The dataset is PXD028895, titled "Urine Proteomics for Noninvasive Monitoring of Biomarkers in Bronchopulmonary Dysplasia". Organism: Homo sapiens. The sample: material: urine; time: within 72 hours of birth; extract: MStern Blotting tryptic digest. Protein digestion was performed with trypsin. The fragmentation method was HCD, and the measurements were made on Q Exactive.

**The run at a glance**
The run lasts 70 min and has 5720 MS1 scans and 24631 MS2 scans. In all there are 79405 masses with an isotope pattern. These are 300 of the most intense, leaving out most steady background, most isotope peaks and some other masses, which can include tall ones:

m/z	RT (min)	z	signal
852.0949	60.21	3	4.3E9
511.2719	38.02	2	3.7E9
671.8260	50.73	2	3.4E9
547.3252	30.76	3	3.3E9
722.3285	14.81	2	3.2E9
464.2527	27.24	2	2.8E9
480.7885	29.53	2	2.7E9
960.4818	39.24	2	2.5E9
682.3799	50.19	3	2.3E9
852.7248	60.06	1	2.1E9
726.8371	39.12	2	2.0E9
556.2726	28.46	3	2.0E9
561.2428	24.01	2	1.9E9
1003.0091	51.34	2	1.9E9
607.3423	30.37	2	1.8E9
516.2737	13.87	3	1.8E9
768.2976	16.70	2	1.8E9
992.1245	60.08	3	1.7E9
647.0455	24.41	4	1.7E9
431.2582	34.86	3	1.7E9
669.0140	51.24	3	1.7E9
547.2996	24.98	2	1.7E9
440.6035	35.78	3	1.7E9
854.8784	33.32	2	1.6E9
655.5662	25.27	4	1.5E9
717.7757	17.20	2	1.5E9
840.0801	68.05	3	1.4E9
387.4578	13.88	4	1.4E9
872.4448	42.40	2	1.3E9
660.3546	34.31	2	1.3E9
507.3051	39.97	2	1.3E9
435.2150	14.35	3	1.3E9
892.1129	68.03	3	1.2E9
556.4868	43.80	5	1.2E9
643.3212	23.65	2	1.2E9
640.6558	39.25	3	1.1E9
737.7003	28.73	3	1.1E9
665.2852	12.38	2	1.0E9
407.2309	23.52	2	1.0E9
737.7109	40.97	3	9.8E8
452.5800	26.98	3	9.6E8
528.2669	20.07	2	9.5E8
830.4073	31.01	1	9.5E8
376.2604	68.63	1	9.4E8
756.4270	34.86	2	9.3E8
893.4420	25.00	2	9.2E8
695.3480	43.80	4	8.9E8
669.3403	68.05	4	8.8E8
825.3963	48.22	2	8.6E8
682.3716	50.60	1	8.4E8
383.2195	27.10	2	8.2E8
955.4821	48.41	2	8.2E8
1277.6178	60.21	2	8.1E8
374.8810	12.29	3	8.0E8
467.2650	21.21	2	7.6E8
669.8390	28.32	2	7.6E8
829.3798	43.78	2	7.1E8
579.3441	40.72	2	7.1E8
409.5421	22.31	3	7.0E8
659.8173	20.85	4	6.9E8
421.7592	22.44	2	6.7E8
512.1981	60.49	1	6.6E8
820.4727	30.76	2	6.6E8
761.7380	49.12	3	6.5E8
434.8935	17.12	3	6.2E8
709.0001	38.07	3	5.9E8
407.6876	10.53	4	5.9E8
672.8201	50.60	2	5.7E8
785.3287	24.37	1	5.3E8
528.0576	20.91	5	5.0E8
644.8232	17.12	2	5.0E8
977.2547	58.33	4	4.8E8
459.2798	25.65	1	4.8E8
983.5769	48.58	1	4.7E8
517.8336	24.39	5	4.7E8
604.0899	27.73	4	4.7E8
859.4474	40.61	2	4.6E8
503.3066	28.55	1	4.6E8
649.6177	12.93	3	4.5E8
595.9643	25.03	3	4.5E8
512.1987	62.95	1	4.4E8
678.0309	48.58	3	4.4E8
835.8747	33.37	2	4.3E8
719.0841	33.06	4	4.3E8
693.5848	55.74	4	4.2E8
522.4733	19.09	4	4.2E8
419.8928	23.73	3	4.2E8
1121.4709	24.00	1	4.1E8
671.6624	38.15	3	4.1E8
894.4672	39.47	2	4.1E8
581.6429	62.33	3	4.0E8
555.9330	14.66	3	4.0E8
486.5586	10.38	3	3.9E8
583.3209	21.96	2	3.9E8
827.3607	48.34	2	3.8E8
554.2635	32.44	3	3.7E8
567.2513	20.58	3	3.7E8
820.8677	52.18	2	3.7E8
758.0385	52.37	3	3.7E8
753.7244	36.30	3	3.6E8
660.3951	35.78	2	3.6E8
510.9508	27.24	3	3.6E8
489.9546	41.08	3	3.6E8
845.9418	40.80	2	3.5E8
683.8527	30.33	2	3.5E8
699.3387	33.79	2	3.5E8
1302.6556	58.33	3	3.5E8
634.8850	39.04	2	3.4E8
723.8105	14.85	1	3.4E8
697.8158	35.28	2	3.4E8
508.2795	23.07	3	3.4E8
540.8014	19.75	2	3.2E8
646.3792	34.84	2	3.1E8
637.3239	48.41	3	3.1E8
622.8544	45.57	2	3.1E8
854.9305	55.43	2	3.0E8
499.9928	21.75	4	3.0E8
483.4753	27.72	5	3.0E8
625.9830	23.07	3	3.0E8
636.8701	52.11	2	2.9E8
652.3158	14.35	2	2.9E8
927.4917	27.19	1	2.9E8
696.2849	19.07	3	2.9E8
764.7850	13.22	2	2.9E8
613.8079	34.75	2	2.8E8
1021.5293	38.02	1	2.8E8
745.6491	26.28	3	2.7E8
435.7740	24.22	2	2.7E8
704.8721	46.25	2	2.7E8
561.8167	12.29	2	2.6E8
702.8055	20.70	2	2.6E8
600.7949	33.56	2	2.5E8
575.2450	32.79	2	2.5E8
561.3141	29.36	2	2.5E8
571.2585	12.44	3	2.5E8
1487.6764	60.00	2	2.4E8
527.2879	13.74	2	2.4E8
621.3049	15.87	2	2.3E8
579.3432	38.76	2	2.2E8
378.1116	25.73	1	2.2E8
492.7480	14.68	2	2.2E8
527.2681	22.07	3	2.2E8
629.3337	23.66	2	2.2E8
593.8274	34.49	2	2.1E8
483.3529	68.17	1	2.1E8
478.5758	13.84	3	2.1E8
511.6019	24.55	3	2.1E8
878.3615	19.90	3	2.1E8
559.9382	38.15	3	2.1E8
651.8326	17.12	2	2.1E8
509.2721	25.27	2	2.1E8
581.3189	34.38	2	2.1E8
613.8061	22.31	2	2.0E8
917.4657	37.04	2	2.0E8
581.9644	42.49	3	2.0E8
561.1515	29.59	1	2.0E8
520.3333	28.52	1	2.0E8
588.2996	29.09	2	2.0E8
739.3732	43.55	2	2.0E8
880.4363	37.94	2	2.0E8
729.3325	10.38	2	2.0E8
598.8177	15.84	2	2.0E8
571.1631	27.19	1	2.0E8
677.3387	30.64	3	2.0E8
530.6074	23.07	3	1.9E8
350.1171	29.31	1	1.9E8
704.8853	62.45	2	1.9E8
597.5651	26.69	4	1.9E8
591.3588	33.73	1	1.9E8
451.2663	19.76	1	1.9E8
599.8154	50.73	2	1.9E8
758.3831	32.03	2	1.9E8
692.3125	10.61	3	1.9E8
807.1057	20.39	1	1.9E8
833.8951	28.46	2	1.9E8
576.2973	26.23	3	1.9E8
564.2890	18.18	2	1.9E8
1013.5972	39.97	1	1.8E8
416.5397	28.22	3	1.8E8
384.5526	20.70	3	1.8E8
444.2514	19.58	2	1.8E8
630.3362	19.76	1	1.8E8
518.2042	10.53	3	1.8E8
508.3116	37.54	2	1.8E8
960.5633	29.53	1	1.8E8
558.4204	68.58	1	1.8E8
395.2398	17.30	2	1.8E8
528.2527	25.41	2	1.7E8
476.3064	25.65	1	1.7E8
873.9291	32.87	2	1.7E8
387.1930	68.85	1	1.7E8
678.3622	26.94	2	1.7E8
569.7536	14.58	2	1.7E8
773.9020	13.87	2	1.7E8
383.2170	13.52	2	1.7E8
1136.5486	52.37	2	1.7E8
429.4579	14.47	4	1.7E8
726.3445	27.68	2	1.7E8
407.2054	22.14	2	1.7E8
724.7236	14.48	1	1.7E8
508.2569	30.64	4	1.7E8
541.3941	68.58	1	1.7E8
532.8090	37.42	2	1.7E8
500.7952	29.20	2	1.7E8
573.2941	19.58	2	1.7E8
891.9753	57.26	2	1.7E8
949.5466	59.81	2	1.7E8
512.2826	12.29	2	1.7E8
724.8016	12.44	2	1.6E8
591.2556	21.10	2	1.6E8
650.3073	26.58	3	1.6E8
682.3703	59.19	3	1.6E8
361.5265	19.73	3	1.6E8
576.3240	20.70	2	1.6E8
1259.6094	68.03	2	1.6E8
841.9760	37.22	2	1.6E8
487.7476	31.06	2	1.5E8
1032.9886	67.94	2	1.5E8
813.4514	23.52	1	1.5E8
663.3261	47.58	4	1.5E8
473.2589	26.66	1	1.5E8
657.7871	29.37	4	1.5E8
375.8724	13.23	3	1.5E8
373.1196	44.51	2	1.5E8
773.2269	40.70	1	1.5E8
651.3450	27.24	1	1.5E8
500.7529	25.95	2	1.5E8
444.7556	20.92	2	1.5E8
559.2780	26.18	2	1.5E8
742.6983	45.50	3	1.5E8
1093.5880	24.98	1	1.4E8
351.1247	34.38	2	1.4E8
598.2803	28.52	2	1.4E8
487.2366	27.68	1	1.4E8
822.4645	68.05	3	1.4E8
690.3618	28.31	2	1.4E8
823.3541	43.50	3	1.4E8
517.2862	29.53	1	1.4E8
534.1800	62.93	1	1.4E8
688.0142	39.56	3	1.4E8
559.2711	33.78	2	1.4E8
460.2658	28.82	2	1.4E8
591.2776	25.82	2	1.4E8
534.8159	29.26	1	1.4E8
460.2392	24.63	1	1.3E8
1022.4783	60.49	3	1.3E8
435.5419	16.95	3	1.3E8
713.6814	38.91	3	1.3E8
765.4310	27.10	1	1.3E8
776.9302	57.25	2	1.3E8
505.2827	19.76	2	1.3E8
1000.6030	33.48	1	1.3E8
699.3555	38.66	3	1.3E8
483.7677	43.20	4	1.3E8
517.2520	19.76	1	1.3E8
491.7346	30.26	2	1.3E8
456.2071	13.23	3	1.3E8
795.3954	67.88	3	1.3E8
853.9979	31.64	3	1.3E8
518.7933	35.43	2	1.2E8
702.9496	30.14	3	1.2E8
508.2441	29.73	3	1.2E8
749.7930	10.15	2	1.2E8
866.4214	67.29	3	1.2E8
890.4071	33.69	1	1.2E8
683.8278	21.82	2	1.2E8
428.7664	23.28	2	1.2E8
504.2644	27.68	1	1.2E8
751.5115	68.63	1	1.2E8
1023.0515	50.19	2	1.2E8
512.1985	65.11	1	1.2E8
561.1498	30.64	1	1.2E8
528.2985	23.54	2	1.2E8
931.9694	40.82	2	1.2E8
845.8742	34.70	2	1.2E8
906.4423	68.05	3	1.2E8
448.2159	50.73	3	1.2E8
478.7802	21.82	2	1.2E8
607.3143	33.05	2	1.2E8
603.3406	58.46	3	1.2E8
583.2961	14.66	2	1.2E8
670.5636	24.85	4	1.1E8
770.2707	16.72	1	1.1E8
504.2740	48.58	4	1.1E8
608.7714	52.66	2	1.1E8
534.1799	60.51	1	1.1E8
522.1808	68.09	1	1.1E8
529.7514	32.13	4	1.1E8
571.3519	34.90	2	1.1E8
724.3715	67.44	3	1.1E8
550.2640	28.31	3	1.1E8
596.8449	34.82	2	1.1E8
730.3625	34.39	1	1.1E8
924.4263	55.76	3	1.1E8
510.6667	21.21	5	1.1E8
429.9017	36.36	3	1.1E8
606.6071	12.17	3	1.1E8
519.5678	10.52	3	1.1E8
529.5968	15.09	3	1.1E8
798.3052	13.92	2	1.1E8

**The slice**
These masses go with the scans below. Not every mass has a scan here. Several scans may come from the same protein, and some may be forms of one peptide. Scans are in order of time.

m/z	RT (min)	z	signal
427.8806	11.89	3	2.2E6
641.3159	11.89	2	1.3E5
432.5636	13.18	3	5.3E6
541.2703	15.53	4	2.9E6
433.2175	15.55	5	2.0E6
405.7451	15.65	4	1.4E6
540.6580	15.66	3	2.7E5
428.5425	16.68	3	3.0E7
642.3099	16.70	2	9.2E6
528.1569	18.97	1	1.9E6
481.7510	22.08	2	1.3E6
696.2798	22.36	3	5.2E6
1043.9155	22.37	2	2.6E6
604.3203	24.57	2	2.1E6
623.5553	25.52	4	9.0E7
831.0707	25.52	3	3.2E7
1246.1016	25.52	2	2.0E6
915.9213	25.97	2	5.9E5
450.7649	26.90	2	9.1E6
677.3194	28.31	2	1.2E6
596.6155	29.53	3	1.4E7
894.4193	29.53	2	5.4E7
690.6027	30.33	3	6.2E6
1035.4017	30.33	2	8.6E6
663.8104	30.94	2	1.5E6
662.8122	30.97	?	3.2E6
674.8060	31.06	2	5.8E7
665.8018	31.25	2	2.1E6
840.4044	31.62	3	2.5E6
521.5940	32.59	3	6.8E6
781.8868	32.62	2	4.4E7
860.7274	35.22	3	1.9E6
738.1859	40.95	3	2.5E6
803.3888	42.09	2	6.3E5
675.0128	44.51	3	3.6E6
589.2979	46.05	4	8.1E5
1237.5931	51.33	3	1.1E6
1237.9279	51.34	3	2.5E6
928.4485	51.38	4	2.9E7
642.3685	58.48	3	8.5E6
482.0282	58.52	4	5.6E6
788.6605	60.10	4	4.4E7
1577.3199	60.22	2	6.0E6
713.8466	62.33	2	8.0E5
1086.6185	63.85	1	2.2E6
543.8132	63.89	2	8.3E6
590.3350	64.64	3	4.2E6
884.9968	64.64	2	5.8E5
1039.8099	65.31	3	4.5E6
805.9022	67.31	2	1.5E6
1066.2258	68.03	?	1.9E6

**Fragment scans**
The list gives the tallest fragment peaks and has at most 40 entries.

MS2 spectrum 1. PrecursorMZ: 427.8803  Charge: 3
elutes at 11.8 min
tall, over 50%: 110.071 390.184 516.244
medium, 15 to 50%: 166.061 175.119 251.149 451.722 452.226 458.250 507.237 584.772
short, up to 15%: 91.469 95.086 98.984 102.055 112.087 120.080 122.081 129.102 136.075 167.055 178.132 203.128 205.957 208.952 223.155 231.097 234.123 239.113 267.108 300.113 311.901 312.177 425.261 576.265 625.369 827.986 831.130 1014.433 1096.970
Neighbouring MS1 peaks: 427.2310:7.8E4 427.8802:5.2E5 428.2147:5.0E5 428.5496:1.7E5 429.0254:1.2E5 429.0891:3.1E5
Peak annotations: imm E 102.055, imm H 110.071, imm R-NH3 112.087, y1 175.119, a2 223.155, int(HE-CO) 239.113, b2 251.149, int(HE) 267.108, y8^3 390.184, y6^2 451.722, y6^2 iso1 452.226, y3 458.250, y7-H2O^2 507.237, y7^2 516.244, y8-NH3^2 576.265, y8^2 584.772
Leading candidate: LHEQC[Carbamidomethyl]RPWR
Match probability: 99%
Source protein: Folate receptor alpha (FOLR1, P15328)

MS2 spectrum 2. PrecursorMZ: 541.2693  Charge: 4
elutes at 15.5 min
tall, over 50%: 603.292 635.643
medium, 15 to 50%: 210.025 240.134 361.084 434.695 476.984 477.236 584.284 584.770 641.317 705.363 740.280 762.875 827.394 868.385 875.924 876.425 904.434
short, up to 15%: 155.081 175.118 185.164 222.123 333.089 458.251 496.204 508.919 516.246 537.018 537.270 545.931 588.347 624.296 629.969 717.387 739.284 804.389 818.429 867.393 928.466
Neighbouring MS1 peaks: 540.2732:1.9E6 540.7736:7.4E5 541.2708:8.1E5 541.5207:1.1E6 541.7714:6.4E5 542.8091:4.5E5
Compared with scan 1, the neutral mass is about 880.43 Da heavier. Recurring here: that scan's y1, y3, y7^2 and y8^2.
Peak annotations: int(PG) 155.081, y1 175.118, b2-H2O 240.134, y3 458.251, y15^4 476.984, y15^4 iso1 477.236, int(PGPED) 496.204, y11^3 508.919, y7^2 516.246, y13^3 584.284, y8^2 584.770, y14^3 603.292, int(PGPEDK) 624.296, y15^3 635.643, y9^2 641.317, y10^2 705.363, y11^2 762.875, y12^2 827.394, y13^2 875.924, y13^2 iso1 876.425, y14^2 904.434
Leading candidate: EKPGPEDKLHEQC[Carbamidomethyl]RPWR
Match probability: 99%
Source protein: Folate receptor alpha (FOLR1, P15328)

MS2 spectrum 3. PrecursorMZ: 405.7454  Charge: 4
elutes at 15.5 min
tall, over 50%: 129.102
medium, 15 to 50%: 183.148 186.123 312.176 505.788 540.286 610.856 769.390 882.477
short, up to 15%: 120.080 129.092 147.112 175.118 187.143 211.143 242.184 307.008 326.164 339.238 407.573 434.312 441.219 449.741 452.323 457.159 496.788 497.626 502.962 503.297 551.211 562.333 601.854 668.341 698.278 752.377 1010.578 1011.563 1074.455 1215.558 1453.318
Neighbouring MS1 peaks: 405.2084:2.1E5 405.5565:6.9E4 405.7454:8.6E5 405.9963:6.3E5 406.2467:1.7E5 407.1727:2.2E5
Peak annotations: y1 175.118, int(PI-CO) 183.148, int(GK) 186.123, a2 187.143, int(PI) 211.143, int(IK) 242.184, y2 312.176, y5-NH3^2 326.164, int(KPI) 339.238, y10^3 407.573, y3 441.219, int(PIKL) 452.323, y8-H2O^2 496.788, y13^3 502.962, y8^2 505.788, y4 540.286, y9^2 562.333, y10-H2O^2 601.854, y10^2 610.856, y5 668.341, y6 769.390, y7 882.477, y8 1010.578
Leading candidate: ITGKPIKLTQVEHR
Match probability: 99%
Source protein: Pigment epithelium-derived factor (SERPINF1, P36955)

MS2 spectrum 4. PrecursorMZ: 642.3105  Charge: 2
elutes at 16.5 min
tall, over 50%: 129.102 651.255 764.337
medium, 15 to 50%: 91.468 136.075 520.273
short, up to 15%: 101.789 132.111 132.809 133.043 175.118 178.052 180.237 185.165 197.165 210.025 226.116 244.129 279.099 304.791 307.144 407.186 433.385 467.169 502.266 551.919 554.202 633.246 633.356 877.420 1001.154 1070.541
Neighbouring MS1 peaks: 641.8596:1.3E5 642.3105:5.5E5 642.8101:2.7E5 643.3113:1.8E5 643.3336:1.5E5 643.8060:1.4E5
Peak annotations: y1-H2O 129.102, imm C(cam) 133.043, imm Y 136.075, int(DK) 244.129, b2 279.099, y2 307.144, b3 407.186, y3 467.169, b4-H2O 502.266, b4 520.273, y4 554.202, y5-H2O 633.246, b5 633.356, y5 651.255, y6 764.337, y7 877.420
Leading candidate: YDKIIPSC[Carbamidomethyl]C[Carbamidomethyl]K
Match probability: 99%
Source protein: Alpha-fetoprotein (AFP, P02771)

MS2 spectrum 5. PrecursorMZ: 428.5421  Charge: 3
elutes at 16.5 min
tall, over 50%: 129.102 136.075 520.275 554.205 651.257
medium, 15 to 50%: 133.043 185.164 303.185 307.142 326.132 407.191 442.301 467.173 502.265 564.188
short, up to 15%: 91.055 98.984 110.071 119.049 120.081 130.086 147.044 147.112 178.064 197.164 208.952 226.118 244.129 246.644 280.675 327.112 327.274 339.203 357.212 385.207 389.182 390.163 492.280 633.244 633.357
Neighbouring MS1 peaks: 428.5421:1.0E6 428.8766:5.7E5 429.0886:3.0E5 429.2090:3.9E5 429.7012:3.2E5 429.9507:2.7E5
Same neutral mass as scan 4, in a different charge state and at about the same time. The peaks in common include that scan's b3, b4, b5, y2, y3, y4 and y5.
Peak annotations: y1-H2O 129.102, y1-NH3 130.086, imm C(cam) 133.043, imm Y 136.075, y1 147.112, int(DK) 244.129, y2 307.142, y5^2 326.132, int(DKI) 357.212, b3-H2O 389.182, b3-NH3 390.163, b3 407.191, y3 467.173, a4 492.280, b4-H2O 502.265, b4 520.275, y4 554.205, y5-H2O 633.244, b5 633.357, y5 651.257
Leading candidate: YDKIIPSC[Carbamidomethyl]C[Carbamidomethyl]K
Match probability: 99%
Source protein: Alpha-fetoprotein (AFP, P02771)

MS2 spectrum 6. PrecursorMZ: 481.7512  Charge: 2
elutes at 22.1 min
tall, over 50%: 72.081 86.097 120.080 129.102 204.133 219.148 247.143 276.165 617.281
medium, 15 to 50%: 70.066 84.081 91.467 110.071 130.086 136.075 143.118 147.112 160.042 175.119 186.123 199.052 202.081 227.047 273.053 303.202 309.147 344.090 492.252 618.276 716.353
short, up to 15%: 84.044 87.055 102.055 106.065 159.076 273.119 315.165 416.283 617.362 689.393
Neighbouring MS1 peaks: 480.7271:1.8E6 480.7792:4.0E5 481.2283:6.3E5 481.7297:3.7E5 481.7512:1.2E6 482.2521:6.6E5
Peak annotations: imm P 70.066, imm V 72.081, imm E-H2O 84.044, imm E 102.055, imm F 120.080, y1 175.119, a2 219.148, b2 247.143, y2 276.165, y5^2 309.147, y5 617.281, y6 716.353
Leading candidate: FVVPEDTR
Match probability: 95%
Source protein: Cadherin-5 (CDH5, P33151)

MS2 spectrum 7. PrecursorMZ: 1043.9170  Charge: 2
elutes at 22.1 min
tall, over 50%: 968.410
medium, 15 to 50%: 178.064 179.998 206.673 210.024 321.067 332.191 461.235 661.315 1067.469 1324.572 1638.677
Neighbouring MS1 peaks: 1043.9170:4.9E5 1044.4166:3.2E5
Peak annotations: b2 321.067, y3 332.191, y4 461.235, y6 661.315, y8 968.410, y9 1067.469, y11 1324.572, y14 1638.677
Leading candidate: C[Carbamidomethyl]C[Carbamidomethyl]QGQEQEVC[Carbamidomethyl]FAEEGQK
Match probability: 99%
Source protein: Alpha-fetoprotein (AFP, P02771)

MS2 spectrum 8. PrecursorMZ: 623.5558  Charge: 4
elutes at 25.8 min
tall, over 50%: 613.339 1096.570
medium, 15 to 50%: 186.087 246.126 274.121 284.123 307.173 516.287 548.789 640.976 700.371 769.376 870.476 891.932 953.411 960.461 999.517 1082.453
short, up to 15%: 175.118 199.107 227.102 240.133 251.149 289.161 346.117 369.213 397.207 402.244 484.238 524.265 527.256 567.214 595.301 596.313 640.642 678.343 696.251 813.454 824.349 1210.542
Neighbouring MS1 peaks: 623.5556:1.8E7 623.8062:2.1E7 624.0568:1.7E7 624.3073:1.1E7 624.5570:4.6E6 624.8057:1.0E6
Peak annotations: y1 175.118, b2 186.087, int(PE-CO) 199.107, int(PE) 227.102, int(C[Carbamidomethyl]I-CO) 246.126, int(IH) 251.149, int(C[Carbamidomethyl]I) 274.121, int(PEG) 284.123, y2 289.161, y5^2 307.173, b3 346.117, int(PEGL) 397.207, y3 402.244, int(EKPE) 484.238, y4 516.287, int(C[Carbamidomethyl]IIH) 524.265, y10^2 548.789, y5-NH3 596.313, y5 613.339, y17^3 640.642, y17^3 iso1 640.976, y18^3 678.343, y6 700.371, y20^3 769.376, y7 813.454, y8 870.476, y16^2 891.932, y17^2 960.461, y9 999.517, y10 1096.570
Leading candidate: GQC[Carbamidomethyl]IIHAENDEKPEGLSPNLNR
Match probability: 99%
Source protein: Alpha-fetoprotein (AFP, P02771)

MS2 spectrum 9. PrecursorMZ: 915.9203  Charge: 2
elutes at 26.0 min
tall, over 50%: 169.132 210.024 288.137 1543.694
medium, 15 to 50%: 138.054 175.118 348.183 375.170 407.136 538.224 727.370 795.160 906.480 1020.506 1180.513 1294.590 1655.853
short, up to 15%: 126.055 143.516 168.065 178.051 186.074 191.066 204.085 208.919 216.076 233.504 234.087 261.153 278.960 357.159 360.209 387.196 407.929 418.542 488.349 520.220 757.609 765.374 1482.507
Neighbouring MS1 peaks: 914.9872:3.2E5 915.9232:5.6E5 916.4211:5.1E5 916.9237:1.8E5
Peak annotations: y2 261.153, b2 288.137, y3 348.183, b3-H2O 357.159, b3 375.170, b4-H2O 520.220, b4 538.224, y9 1020.506, y10 1180.513, y13 1543.694
Leading candidate: [Carbamyl]-IMSYIC[Carbamidomethyl]SQQDTLSNK
Match probability: 70%
Source protein: Alpha-fetoprotein (AFP, P02771), if the peptide is right

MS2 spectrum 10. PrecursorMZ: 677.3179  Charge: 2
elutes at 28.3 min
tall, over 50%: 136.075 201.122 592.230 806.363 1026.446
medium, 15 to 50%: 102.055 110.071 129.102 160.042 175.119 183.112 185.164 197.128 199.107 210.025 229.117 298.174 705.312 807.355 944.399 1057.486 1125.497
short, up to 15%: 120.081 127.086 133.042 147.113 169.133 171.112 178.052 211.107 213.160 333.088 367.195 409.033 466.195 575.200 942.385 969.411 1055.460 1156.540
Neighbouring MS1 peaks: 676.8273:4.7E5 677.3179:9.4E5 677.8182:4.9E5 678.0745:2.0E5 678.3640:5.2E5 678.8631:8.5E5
Peak annotations: a1 102.055, imm C(cam) 133.042, imm Y 136.075, y1 175.119, a2 201.122, b2-H2O 211.107, b2 229.117, b4-H2O 367.195, y4-NH3 575.200, y4 592.230, y5 705.312, y6 806.363, y7 969.411, y8 1026.446, y9 1125.497
Leading candidate: EVVGYTIPC[Carbamidomethyl]C[Carbamidomethyl]R
Match probability: 99%
Source protein: Inactive serine protease PAMR1 (PAMR1, Q6UXH9)

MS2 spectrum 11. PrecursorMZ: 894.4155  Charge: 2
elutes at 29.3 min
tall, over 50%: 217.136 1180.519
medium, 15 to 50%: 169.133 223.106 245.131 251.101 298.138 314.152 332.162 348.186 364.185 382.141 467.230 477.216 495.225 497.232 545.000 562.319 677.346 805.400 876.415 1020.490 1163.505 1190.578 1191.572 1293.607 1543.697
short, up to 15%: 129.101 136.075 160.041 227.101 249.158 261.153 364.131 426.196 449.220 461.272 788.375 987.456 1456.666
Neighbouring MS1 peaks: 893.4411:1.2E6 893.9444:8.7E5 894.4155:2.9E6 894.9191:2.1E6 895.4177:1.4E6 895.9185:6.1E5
Peak annotations: y1-H2O 129.101, imm Y 136.075, a2 217.136, int(SY-CO) 223.106, b2 245.131, int(SY) 251.101, y2 261.153, b3-H2O 314.152, b3 332.162, y3 348.186, int(MSY-H2O) 364.131, int(SYI) 364.185, int(MSY) 382.141, y4 461.272, y8^2 467.230, b4-H2O 477.216, b4 495.225, y5 562.319, y6 677.346, y7-NH3 788.375, y7 805.400, y9 1020.490, y10-NH3 1163.505, y10 1180.519, y11 1293.607, y12 1456.666, y13 1543.697
Leading candidate: IMSYIC[Carbamidomethyl]SQQDTLSNK
Match probability: 99%
Source protein: Alpha-fetoprotein (AFP, P02771)

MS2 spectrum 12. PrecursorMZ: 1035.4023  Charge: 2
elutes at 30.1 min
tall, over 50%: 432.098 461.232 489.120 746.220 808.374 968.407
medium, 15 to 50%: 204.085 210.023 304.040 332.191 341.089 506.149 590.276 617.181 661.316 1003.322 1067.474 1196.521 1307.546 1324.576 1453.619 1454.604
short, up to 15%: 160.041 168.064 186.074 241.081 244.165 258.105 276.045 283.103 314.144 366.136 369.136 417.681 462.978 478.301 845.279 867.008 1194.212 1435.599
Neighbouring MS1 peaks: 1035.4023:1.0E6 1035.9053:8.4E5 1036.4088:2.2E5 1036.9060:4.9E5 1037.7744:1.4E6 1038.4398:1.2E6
Against scan 7, the neutral mass is about 17.03 Da lighter. The peaks in common include scan 7's y3, y4, y6, y8, y9 and y11. Shifted by that mass: scan 7's b2 to 304.040.
Peak annotations: int(QE) 258.105, a2 276.045, b2 304.040, int(QGQ) 314.144, y3 332.191, b3 432.098, y4 461.232, b4 489.120, y5 590.276, b5 617.181, y6 661.316, b6 746.220, y7 808.374, y8 968.407, b8 1003.322, y9 1067.474, y10 1196.521, y11-NH3 1307.546, y11 1324.576, y12-H2O 1435.599, y12 1453.619
Leading candidate: C[Pyro-carbamidomethyl]C[Carbamidomethyl]QGQEQEVC[Carbamidomethyl]FAEEGQK
Match probability: 90%
Source protein: Alpha-fetoprotein (AFP, P02771)

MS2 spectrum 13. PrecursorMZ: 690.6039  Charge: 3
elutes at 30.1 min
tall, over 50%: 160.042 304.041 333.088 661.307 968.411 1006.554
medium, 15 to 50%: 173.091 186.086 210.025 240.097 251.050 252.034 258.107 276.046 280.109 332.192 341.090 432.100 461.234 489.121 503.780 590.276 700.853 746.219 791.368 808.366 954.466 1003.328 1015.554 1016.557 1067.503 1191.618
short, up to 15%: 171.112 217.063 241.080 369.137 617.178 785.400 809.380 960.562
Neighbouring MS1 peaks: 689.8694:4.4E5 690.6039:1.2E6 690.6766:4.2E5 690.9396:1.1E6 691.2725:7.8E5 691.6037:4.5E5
The same neutral mass as scan 12, at another charge and at about the same time. Recurring here: that scan's b5, b6, b8, y3, y4, y5, y6 and y8.
Peak annotations: a2 276.046, b2 304.041, y3 332.192, b3 432.100, y4 461.234, b4 489.121, y5 590.276, b5 617.178, y6 661.307, b6 746.219, y8 968.411, b8 1003.328
Leading candidate: C[Pyro-carbamidomethyl]C[Carbamidomethyl]QGQEQEVC[Carbamidomethyl]FAEEGQK
Match probability: 90%
Source protein: Alpha-fetoprotein (AFP, P02771)

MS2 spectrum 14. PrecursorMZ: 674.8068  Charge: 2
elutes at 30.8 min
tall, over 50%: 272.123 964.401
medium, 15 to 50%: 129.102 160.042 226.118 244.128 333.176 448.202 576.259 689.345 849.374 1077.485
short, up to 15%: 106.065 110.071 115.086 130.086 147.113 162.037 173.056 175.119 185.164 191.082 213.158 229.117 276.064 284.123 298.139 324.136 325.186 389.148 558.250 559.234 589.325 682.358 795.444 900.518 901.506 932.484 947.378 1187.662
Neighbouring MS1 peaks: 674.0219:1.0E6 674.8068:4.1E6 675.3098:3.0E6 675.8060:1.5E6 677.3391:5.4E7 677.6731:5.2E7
Peak annotations: y1-H2O 129.102, y1-NH3 130.086, y1 147.113, b2 173.056, int(VL-CO) 185.164, int(VL) 213.158, int(LD) 229.117, a3 244.128, b3 272.123, int(DC[Carbamidomethyl]) 276.064, y3 333.176, int(LDC[Carbamidomethyl]) 389.148, y4 448.202, y5-H2O 558.250, y5-NH3 559.234, y5 576.259, y6 689.345, y7 849.374, y8-NH3 947.378, y8 964.401, y9 1077.485
Leading candidate: GDVLDC[Carbamidomethyl]LQDGEK
Match probability: 99%
Source protein: Alpha-fetoprotein (AFP, P02771)

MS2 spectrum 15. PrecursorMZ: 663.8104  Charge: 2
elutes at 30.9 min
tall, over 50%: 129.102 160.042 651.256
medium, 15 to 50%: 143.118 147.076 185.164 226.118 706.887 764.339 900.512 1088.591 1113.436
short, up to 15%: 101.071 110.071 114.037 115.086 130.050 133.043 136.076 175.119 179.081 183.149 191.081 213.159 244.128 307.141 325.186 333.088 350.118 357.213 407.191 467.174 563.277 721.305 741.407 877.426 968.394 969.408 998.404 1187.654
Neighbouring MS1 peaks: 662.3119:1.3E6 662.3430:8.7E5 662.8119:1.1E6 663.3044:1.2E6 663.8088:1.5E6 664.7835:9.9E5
Against scan 4, the neutral mass is about 43.00 Da heavier. The peaks in common include that scan's y2, y3, y5, y6 and y7. Moved by the same mass: that scan's b4 to 563.277.
Peak annotations: y1-H2O 129.102, imm C(cam) 133.043, imm Y 136.076, a1 179.081, y2 307.141, y3 467.174, b4 563.277, y5 651.256, y6 764.339, y7 877.426
Leading candidate: [Carbamyl]-YDKIIPSC[Carbamidomethyl]C[Carbamidomethyl]K
Match probability: 70%
Alternatives: YDK[Carbamyl]IIPSC[Carbamidomethyl]C[Carbamidomethyl]K (confidence 15%)
Source protein: Alpha-fetoprotein (AFP, P02771)

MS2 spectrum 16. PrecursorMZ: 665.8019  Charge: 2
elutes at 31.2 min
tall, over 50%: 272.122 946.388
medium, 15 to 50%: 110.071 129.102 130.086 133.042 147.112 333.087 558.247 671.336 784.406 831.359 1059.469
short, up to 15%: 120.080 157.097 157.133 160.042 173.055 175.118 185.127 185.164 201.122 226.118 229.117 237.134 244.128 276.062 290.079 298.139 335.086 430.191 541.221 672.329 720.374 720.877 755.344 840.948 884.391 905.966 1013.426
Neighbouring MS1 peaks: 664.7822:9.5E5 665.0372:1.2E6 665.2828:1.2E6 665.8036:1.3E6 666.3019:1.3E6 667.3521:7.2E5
Relative to scan 14, the neutral mass is about 18.01 Da lighter. The peaks in common include that scan's b2, b3 and y1. Moved by the same mass: scan 14's y4 to 430.191, y5 to 558.247, y6 to 671.336, y7 to 831.359, y8 to 946.388.
Peak annotations: y1-H2O 129.102, y1-NH3 130.086, imm C(cam) 133.042, y1 147.112, b2 173.055, int(LD-CO) 201.122, int(LD) 229.117, a3 244.128, b3 272.122, int(DC[Carbamidomethyl]) 276.062, y4 430.191, y5-NH3 541.221, y5 558.247, y6 671.336, y7 831.359, y8 946.388, y9 1059.469
Leading candidate: GDVLDC[Carbamidomethyl]LQD[Dehydrated]GEK
Match probability: 70%
Alternatives: GDVLDC[Carbamidomethyl]LQDGE[Dehydrated]K (confidence 20%)
Source protein: Alpha-fetoprotein (AFP, P02771)

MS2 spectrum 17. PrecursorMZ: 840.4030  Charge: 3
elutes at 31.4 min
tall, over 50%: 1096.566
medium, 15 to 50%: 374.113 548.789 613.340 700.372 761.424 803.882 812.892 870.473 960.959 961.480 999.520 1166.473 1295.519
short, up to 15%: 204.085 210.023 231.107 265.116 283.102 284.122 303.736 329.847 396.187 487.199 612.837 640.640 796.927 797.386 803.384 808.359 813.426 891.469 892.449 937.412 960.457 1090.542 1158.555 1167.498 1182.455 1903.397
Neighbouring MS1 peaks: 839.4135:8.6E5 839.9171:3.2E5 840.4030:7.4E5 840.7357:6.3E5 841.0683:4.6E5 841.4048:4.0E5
Relative to scan 8, this peptide measures about 27.99 Da heavier. Recurring here: that scan's y5, y6, y8, y9, y10, y10^2 and y17^2. Moved by the same mass: that scan's b3 to 374.113.
Peak annotations: int(PEG) 284.122, b3 374.113, b4 487.199, y10^2 548.789, y11^2 612.837, y5 613.340, y6 700.372, y8 870.473, b8 937.412, y17^2 960.457, y17^2 iso1 960.959, y9 999.520, y10 1096.566, b10 1166.473, b11 1295.519
Leading candidate: [Formyl]-GQC[Carbamidomethyl]IIHAENDEKPEGLSPNLNR
Match probability: 85%
Source protein: Alpha-fetoprotein (AFP, P02771)

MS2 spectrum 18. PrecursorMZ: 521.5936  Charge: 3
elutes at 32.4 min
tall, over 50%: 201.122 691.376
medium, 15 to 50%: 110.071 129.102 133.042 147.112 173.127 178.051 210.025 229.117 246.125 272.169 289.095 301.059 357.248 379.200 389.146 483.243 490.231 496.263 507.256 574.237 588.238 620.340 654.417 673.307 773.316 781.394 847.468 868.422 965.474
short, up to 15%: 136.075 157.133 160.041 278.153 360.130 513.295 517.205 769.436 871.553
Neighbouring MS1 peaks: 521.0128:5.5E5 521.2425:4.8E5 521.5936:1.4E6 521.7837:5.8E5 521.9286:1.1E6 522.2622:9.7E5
Peak annotations: y1-H2O 129.102, imm C(cam) 133.042, y1 147.112, a2 201.122, b2 229.117, y2 278.153, int(C[Carbamidomethyl]Q) 289.095, int(C[Carbamidomethyl]QA) 360.130, y3 379.200, b3 389.146, y4-NH3 490.231, y4 507.256, b4 517.205, b5 588.238, y5 620.340, y6 691.376, b7 773.316, y8 847.468
Leading candidate: DLC[Carbamidomethyl]QAQGVALQTMK
Match probability: 99%
Source protein: Alpha-fetoprotein (AFP, P02771)

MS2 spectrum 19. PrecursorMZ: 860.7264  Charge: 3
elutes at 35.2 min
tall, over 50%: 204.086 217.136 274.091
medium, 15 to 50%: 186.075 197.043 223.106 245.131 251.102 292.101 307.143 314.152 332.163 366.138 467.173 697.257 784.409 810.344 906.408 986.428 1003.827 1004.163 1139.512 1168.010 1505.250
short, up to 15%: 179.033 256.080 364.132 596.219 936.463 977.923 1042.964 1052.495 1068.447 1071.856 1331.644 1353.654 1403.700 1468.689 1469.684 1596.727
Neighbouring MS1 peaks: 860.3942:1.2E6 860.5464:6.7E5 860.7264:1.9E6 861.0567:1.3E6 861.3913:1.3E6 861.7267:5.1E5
Peak annotations: a2 217.136, int(SY-CO) 223.106, b2 245.131, int(SY) 251.102, y2 307.143, b3-H2O 314.152, b3 332.163, y3 467.173, y4 596.219, y5 697.257, y6 810.344, y15^2 906.408, y16-NH3^2 977.923, y16^2 986.428, y17^2 1042.964, y8 1052.495, y9 1139.512, y19^2 1168.010, y11 1353.654, y12 1468.689, y12 iso1 1469.684, y13 1596.727
Leading candidate: IMSYIC[Carbamidomethyl]SQQDTLSNKITEC[Carbamidomethyl]C[Carbamidomethyl]K at M+1
Match probability: 99%
Source protein: Alpha-fetoprotein (AFP, P02771)

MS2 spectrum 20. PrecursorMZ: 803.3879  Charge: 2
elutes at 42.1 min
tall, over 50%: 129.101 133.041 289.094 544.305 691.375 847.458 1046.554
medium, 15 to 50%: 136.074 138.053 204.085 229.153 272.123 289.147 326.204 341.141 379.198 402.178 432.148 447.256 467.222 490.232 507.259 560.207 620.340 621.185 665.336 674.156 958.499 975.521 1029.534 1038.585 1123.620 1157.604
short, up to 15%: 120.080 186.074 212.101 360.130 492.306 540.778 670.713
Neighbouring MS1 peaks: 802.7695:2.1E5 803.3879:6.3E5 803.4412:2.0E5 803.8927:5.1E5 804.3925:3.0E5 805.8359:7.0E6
Compared with scan 18, this peptide measures about 43.00 Da heavier. Recurring here: that scan's y3, y4, y5, y6 and y8. Shifted by that mass: scan 18's b2 to 272.123, b3 to 432.148, b4 to 560.207.
Peak annotations: y1-H2O 129.101, imm C(cam) 133.041, b2 272.123, int(C[Carbamidomethyl]Q) 289.094, int(C[Carbamidomethyl]QA) 360.130, y3 379.198, int(LC[Carbamidomethyl]Q) 402.178, b3 432.148, y4-NH3 490.232, y4 507.259, b4 560.207, y5 620.340, y6 691.375, y8 847.458, y9-NH3 958.499, y9 975.521, y10-NH3 1029.534, y10 1046.554, y11-NH3 1157.604
Leading candidate: [Carbamyl]-DLC[Carbamidomethyl]QAQGVALQTMK
Match probability: 85%
Source protein: Alpha-fetoprotein (AFP, P02771)

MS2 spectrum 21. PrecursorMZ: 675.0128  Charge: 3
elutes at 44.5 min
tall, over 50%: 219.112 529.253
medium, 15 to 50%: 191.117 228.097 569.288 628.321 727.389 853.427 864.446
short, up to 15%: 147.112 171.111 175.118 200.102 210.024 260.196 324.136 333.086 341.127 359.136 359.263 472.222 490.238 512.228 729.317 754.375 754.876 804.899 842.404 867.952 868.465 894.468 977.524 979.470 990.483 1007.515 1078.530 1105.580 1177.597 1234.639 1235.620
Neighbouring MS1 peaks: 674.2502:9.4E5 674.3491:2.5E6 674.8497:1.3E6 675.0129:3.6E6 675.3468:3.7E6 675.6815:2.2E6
Peak annotations: y1 175.118, a2 191.117, b2 219.112, int(PTC[Carbamidomethyl]-H2O) 341.127, int(PTC[Carbamidomethyl]) 359.136, int(PTC[Carbamidomethyl]I) 472.222, y4-NH3 512.228, y4 529.253, y14^3 569.288, y5 628.321, y6 727.389, int(PTC[Carbamidomethyl]IEQ) 729.317, y12^2 754.375, y12^2 iso1 754.876, y13^2 804.899, y14^2 853.427, y7 864.446, y8 977.524, y9 1105.580, y10 1234.639
Leading candidate: AFVPTC[Carbamidomethyl]IEQIHVVPPC[Carbamidomethyl]R
Match probability: 99%
Source protein: Frizzled-6 (FZD6, O60353)

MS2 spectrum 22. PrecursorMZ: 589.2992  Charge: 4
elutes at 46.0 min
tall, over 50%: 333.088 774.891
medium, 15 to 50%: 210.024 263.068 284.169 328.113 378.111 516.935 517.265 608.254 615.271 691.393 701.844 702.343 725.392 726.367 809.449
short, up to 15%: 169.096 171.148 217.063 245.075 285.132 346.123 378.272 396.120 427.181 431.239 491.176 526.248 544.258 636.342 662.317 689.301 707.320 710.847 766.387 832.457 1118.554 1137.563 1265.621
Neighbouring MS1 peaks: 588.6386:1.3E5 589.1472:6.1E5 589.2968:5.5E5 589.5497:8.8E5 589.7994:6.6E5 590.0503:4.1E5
Peak annotations: a2 171.148, y2 284.169, int(DET-H2O) 328.113, int(DET) 346.123, y3 431.239, y13^3 516.935, y13^3 iso1 517.265, b5-H2O 526.248, b5 544.258, int(PPAFSD) 615.271, y5 691.393, b6 707.320, y12^2 726.367, y13-NH3^2 766.387, y13^2 774.891, y9-H2O 1118.554, y10-H2O 1265.621
Leading candidate: VVDETYVPPAFSDDKFIFHK
Match probability: 90%
Source protein: Alpha-fetoprotein (AFP, P02771)

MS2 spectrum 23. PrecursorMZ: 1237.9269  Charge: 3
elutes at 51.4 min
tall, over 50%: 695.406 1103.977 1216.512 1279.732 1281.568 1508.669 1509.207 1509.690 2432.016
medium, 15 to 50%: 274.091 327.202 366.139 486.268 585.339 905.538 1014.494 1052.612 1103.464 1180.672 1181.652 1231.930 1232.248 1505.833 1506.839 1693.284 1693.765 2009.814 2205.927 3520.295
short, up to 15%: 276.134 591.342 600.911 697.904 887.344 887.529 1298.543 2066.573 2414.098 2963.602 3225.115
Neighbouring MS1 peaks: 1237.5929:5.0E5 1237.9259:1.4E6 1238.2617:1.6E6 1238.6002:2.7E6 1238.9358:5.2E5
Peak annotations: int(FQ) 276.134, b3 327.202, int(PLFQ) 486.268, int(PLFQV) 585.339, b7 695.406, b9-H2O 887.529, b9 905.538, b10 1052.612, y18^2 1103.464, b11 1180.672, y20^2 1216.512, prec-NH3^3 1231.930, b12 1279.732, y10 1298.543, b14 1505.833, b14 iso1 1506.839, y25^2 1508.669, y16 2009.814, y18 2205.927, y20 2432.016
Leading candidate: KPTPASIPLFQVPEPVTSC[Carbamidomethyl]EAYEEDRETFMNK at M+1
Match probability: 90%
Source protein: Alpha-fetoprotein (AFP, P02771)

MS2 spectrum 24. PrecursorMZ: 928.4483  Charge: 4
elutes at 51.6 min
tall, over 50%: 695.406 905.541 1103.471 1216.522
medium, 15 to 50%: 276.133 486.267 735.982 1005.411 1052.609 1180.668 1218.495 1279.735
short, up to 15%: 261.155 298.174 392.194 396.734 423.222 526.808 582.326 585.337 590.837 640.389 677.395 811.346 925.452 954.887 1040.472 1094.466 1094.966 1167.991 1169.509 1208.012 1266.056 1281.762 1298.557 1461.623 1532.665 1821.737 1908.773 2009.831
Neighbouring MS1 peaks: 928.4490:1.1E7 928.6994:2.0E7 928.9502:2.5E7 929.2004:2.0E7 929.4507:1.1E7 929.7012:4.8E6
Peak annotations: y2 261.155, int(FQ) 276.133, int(SIP) 298.174, y3 392.194, b8^2 396.734, int(VPEP) 423.222, int(PLFQ) 486.267, b10^2 526.808, b6 582.326, int(PLFQV) 585.337, b11^2 590.837, b7-H2O 677.395, b7 695.406, y18^3 735.982, y20^3 811.346, b9 905.541, y7 925.452, y15^2 954.887, y16^2 1005.411, y8 1040.472, b10 1052.609, y18-H2O^2 1094.466, y18-NH3^2 1094.966, y18^2 1103.471, y19^2 1167.991, b11 1180.668, y20-NH3^2 1208.012, y20^2 1216.522, y21^2 1266.056, b12 1279.735, y10 1298.557, y11 1461.623, y12 1532.665, y14 1821.737, y15 1908.773
Leading candidate: KPTPASIPLFQVPEPVTSC[Carbamidomethyl]EAYEEDRETFMNK
Match probability: 99%
Source protein: Alpha-fetoprotein (AFP, P02771)

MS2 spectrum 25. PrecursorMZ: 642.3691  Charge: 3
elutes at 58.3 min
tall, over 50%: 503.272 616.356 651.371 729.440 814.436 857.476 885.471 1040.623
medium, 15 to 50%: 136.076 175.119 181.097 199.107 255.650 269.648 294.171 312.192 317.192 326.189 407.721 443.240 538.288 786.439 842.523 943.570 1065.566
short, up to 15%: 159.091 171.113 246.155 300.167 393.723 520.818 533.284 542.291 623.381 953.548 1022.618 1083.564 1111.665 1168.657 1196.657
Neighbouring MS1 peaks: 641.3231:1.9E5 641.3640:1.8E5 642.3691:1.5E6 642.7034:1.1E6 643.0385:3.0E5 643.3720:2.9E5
Peak annotations: imm Y 136.076, imm W 159.091, int(PT-CO) 171.113, y1 175.119, int(PT-H2O) 181.097, int(PT) 199.107, y2 246.155, b4^2 269.648, y3-NH3 300.167, int(PTI) 312.192, y3 317.192, b5^2 326.189, b6^2 407.721, b7^2 443.240, y4 503.272, y9^2 520.818, b9-H2O^2 533.284, b4 538.288, b9^2 542.291, y5 616.356, a5 623.381, b5 651.371, y6 729.440, a6 786.439, b6 814.436, y7 842.523, a7 857.476, b7 885.471, y8 943.570, y9-H2O 1022.618, y9 1040.623, b9-H2O 1065.566, b9 1083.564, y10 1111.665, a10 1168.657, b10 1196.657
Leading candidate: RHPFLYAPTILLWAAR
Match probability: 99%
Source protein: Alpha-fetoprotein (AFP, P02771)

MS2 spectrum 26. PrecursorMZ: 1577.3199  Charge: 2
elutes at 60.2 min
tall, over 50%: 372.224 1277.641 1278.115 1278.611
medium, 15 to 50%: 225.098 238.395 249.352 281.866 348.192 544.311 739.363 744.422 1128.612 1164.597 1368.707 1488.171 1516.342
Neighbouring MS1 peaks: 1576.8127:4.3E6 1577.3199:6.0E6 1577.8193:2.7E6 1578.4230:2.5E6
Peak annotations: b3 348.192, y3 372.224, y5 544.311, b6 739.363, y7 744.422
Leading candidate: ALYYDLISSPDIHGTYKELLDTVTAPQK at M+2
Match probability: 60%
Source protein: Pigment epithelium-derived factor (SERPINF1, P36955), if the peptide is right

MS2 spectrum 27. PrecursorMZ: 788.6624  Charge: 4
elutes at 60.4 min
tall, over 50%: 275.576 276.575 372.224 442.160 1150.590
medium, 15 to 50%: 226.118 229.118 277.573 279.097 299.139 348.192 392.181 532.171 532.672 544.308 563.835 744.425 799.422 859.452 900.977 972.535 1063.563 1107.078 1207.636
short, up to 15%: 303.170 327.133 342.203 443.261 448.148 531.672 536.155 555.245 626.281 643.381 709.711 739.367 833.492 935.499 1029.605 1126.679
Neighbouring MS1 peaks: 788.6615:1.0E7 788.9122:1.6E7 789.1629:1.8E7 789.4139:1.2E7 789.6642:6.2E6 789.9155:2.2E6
Peak annotations: int(DLI) 342.203, b3 348.192, y3 372.224, int(YDL) 392.181, int(YYD) 442.160, y4 443.261, y5 544.308, int(LYYD) 555.245, b5 626.281, y6 643.381, b6 739.367, y7 744.425, y8 859.452, y16^2 900.977, y9 972.535, y19^2 1063.563, y20^2 1107.078, y21^2 1150.590
Leading candidate: ALYYDLISSPDIHGTYKELLDTVTAPQK
Match probability: 99%
Source protein: Pigment epithelium-derived factor (SERPINF1, P36955)

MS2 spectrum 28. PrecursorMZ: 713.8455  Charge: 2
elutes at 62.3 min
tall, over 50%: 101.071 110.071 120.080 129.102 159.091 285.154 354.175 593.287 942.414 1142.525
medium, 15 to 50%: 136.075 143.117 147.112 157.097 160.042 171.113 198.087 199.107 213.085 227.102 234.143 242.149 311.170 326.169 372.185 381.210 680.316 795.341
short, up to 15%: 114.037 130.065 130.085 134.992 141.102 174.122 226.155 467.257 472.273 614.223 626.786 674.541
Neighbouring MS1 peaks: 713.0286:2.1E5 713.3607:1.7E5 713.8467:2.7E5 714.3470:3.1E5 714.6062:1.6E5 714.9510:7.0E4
Peak annotations: imm Q 101.071, imm F 120.080, a1 129.102, y1-NH3 130.085, y1 147.112, b1 157.097, int(PD) 213.085, y2 234.143, b2 285.154, b3-H2O 354.175, b3 372.185, y3 381.210, b4-H2O 467.257, y5 593.287, y11-H2O^2 626.786, y6 680.316, y7 795.341, y8 942.414, y10 1142.525
Leading candidate: [Carbamyl]-LQSLFDSPDFSK
Match probability: 90%
Source protein: Pigment epithelium-derived factor (SERPINF1, P36955)

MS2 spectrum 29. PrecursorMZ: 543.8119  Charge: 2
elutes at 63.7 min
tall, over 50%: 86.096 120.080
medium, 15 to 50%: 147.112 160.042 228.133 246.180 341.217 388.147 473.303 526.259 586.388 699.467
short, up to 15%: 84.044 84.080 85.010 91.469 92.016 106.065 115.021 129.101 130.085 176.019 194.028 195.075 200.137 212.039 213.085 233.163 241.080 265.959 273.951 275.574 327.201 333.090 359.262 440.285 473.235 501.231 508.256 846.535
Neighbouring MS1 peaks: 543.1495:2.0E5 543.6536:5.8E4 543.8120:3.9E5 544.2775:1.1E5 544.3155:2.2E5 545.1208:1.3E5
Peak annotations: a1 84.044, imm K-NH3 84.080, imm L/I 86.096, imm F 120.080, y1-H2O 129.101, y1-NH3 130.085, y1 147.112, int(IN-CO) 200.137, a2 213.085, int(IN) 228.133, b2 241.080, y2 246.180, int(NLV) 327.201, int(LIN) 341.217, y3 359.262, b3 388.147, int(INLV) 440.285, a4 473.235, y4 473.303, b4 501.231, y5 586.388, y6 699.467, y7 846.535
Leading candidate: [Gln->pyro-Glu]-QEFLINLVK
Match probability: 99%
Source protein: Alpha-fetoprotein (AFP, P02771)

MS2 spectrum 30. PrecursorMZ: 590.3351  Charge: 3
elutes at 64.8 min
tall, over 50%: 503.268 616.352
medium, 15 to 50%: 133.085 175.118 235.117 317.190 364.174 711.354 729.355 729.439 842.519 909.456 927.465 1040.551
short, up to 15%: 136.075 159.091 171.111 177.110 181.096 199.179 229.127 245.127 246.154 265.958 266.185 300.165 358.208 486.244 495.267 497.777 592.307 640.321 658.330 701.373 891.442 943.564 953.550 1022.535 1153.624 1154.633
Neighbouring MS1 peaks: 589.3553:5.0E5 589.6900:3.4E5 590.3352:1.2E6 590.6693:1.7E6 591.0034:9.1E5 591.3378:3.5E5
Compared with scan 25, this peptide measures about 156.10 Da lighter. Recurring here: that scan's y1, y2, y3, y4, y5, y6, y7 and y8. Shifted by that mass: scan 25's b5 to 495.267 (b4 here), b6 to 658.330 (b5 here), b9 to 927.465 (b8 here), b10 to 1040.551 (b9 here).
Peak annotations: imm Y 136.075, imm W 159.091, y1 175.118, y2-NH3 229.127, b2 235.117, int(PF) 245.127, y2 246.154, y3-NH3 300.165, y3 317.190, int(PFL) 358.208, b3-H2O 364.174, y4-NH3 486.244, b4 495.267, y4 503.268, int(PFLYA) 592.307, y5 616.352, b5-H2O 640.321, b5 658.330, b6-H2O 711.354, y6 729.439, y7 842.519, b8-H2O 909.456, b8 927.465, y8 943.564, b9-H2O 1022.535, b9 1040.551, b10 1153.624, b10 iso1 1154.633
Leading candidate: HPFLYAPTILLWAAR
Match probability: 99%
Source protein: Alpha-fetoprotein (AFP, P02771)

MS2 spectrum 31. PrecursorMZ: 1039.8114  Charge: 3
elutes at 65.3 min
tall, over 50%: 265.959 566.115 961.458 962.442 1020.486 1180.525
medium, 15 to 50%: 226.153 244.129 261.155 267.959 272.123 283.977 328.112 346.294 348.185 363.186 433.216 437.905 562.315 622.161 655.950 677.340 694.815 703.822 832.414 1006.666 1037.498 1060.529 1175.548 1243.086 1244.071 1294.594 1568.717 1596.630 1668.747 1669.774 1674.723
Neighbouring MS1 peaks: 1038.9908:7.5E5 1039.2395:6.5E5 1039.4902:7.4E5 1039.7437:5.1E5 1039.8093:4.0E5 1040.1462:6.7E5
Against scan 11, the neutral mass is about 1329.60 Da heavier. The peaks in common include scan 11's y2, y3, y5, y6, y9 and y10.
Peak annotations: a3 244.129, y2 261.155, b3 272.123, y3 348.185, y5 562.315, y6 677.340, y9 1020.486, y10 1180.525, y14 1674.723
Leading candidate: GDVLDC[Carbamidomethyl]LQDGEKIMSYIC[Carbamidomethyl]SQQDTLSNK
Match probability: 90%
Source protein: Alpha-fetoprotein (AFP, P02771)

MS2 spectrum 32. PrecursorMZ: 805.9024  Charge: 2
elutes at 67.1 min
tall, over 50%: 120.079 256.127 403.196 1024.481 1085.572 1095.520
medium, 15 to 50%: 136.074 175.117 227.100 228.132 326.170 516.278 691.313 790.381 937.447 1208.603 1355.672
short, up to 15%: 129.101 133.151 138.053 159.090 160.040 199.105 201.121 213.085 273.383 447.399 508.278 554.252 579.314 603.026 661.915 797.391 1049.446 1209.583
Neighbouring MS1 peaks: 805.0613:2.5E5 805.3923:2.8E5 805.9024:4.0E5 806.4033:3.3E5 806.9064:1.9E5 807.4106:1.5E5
Peak annotations: imm F 120.079, imm Y 136.074, y1 175.117, a2 228.132, b2 256.127, b3 403.196, b4 516.278, y4 554.252, y5 691.313, y6 790.381, prec-NH3^2 797.391, y7 937.447, y8 1024.481, y9 1095.520, y10 1208.603, y11 1355.672
Leading candidate: [Formyl]-NIFLASFVHEYSR
Match probability: 85%
Source protein: Alpha-fetoprotein (AFP, P02771)

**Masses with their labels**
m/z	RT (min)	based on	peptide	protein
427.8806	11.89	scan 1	LHEQC[Carbamidomethyl]RPWR	FOLR1
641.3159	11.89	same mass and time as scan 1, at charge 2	LHEQC[Carbamidomethyl]RPWR	FOLR1
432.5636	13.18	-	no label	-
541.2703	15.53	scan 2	EKPGPEDKLHEQC[Carbamidomethyl]RPWR	FOLR1
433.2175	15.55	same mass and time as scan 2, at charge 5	EKPGPEDKLHEQC[Carbamidomethyl]RPWR	FOLR1
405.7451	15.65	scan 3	ITGKPIKLTQVEHR	SERPINF1
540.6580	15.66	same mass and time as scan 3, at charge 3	ITGKPIKLTQVEHR	SERPINF1
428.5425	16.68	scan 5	YDKIIPSC[Carbamidomethyl]C[Carbamidomethyl]K	AFP
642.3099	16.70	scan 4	YDKIIPSC[Carbamidomethyl]C[Carbamidomethyl]K	AFP
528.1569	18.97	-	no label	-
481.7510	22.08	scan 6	FVVPEDTR	CDH5
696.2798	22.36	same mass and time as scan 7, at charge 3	C[Carbamidomethyl]C[Carbamidomethyl]QGQEQEVC[Carbamidomethyl]FAEEGQK	AFP
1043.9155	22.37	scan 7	C[Carbamidomethyl]C[Carbamidomethyl]QGQEQEVC[Carbamidomethyl]FAEEGQK	AFP
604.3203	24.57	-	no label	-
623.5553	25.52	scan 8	GQC[Carbamidomethyl]IIHAENDEKPEGLSPNLNR	AFP
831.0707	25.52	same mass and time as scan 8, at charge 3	GQC[Carbamidomethyl]IIHAENDEKPEGLSPNLNR	AFP
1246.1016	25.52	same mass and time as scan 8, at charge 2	GQC[Carbamidomethyl]IIHAENDEKPEGLSPNLNR	AFP
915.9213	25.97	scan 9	[Carbamyl]-IMSYIC[Carbamidomethyl]SQQDTLSNK (uncertain)	AFP, if the peptide is right
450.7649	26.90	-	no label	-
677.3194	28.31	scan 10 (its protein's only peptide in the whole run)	EVVGYTIPC[Carbamidomethyl]C[Carbamidomethyl]R	PAMR1 (rests on one peptide)
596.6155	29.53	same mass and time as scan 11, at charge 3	IMSYIC[Carbamidomethyl]SQQDTLSNK	AFP
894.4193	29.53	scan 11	IMSYIC[Carbamidomethyl]SQQDTLSNK	AFP
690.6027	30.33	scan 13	C[Pyro-carbamidomethyl]C[Carbamidomethyl]QGQEQEVC[Carbamidomethyl]FAEEGQK	AFP
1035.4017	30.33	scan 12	C[Pyro-carbamidomethyl]C[Carbamidomethyl]QGQEQEVC[Carbamidomethyl]FAEEGQK	AFP
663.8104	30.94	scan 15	[Carbamyl]-YDKIIPSC[Carbamidomethyl]C[Carbamidomethyl]K (site uncertain)	AFP
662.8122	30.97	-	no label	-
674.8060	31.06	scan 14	GDVLDC[Carbamidomethyl]LQDGEK	AFP
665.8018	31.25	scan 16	GDVLDC[Carbamidomethyl]LQD[Dehydrated]GEK (site uncertain)	AFP
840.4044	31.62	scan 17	[Formyl]-GQC[Carbamidomethyl]IIHAENDEKPEGLSPNLNR	AFP
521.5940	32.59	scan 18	DLC[Carbamidomethyl]QAQGVALQTMK	AFP
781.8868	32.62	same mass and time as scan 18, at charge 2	DLC[Carbamidomethyl]QAQGVALQTMK	AFP
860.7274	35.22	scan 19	IMSYIC[Carbamidomethyl]SQQDTLSNKITEC[Carbamidomethyl]C[Carbamidomethyl]K at M+1	AFP
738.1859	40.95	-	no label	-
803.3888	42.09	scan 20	[Carbamyl]-DLC[Carbamidomethyl]QAQGVALQTMK	AFP
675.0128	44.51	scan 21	AFVPTC[Carbamidomethyl]IEQIHVVPPC[Carbamidomethyl]R	FZD6
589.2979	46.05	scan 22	VVDETYVPPAFSDDKFIFHK	AFP
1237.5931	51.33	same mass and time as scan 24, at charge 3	KPTPASIPLFQVPEPVTSC[Carbamidomethyl]EAYEEDRETFMNK	AFP
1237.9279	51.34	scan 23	KPTPASIPLFQVPEPVTSC[Carbamidomethyl]EAYEEDRETFMNK at M+1	AFP
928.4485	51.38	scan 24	KPTPASIPLFQVPEPVTSC[Carbamidomethyl]EAYEEDRETFMNK	AFP
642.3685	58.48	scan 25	RHPFLYAPTILLWAAR	AFP
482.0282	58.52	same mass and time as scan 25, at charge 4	RHPFLYAPTILLWAAR	AFP
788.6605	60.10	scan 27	ALYYDLISSPDIHGTYKELLDTVTAPQK	SERPINF1
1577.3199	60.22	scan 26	ALYYDLISSPDIHGTYKELLDTVTAPQK at M+2 (uncertain)	SERPINF1, if the peptide is right
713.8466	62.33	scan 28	[Carbamyl]-LQSLFDSPDFSK	SERPINF1
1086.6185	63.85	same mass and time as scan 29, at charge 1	[Gln->pyro-Glu]-QEFLINLVK	AFP
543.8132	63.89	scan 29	[Gln->pyro-Glu]-QEFLINLVK	AFP
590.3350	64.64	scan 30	HPFLYAPTILLWAAR	AFP
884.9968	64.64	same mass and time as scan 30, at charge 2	HPFLYAPTILLWAAR	AFP
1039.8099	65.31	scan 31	GDVLDC[Carbamidomethyl]LQDGEKIMSYIC[Carbamidomethyl]SQQDTLSNK	AFP
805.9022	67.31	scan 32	[Formyl]-NIFLASFVHEYSR	AFP
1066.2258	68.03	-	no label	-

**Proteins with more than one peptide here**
- Scans 1 and 2: 2 peptides of Folate receptor alpha (FOLR1, P15328). These scans cover residues 45-61 of its 257 residues.
- Scans 3, 27 and 28: 3 peptides of Pigment epithelium-derived factor (SERPINF1, P36955). These scans cover residues 107-134 and 334-359 of its 418 residues. Scan 26 may belong here too.
- Scans 4, 5, 7, 8, 11, 12, 13, 14, 15, 16, 17, 18, 19, 20, 22, 23, 24, 25, 29, 30, 31 and 32: 14 peptides of Alpha-fetoprotein (AFP, P02771). These scans cover residues 130-161, 169-194, 272-304, 311-332, 348-360, 516-558 and 582-598 of its 609 residues. Scan 9 may belong here too.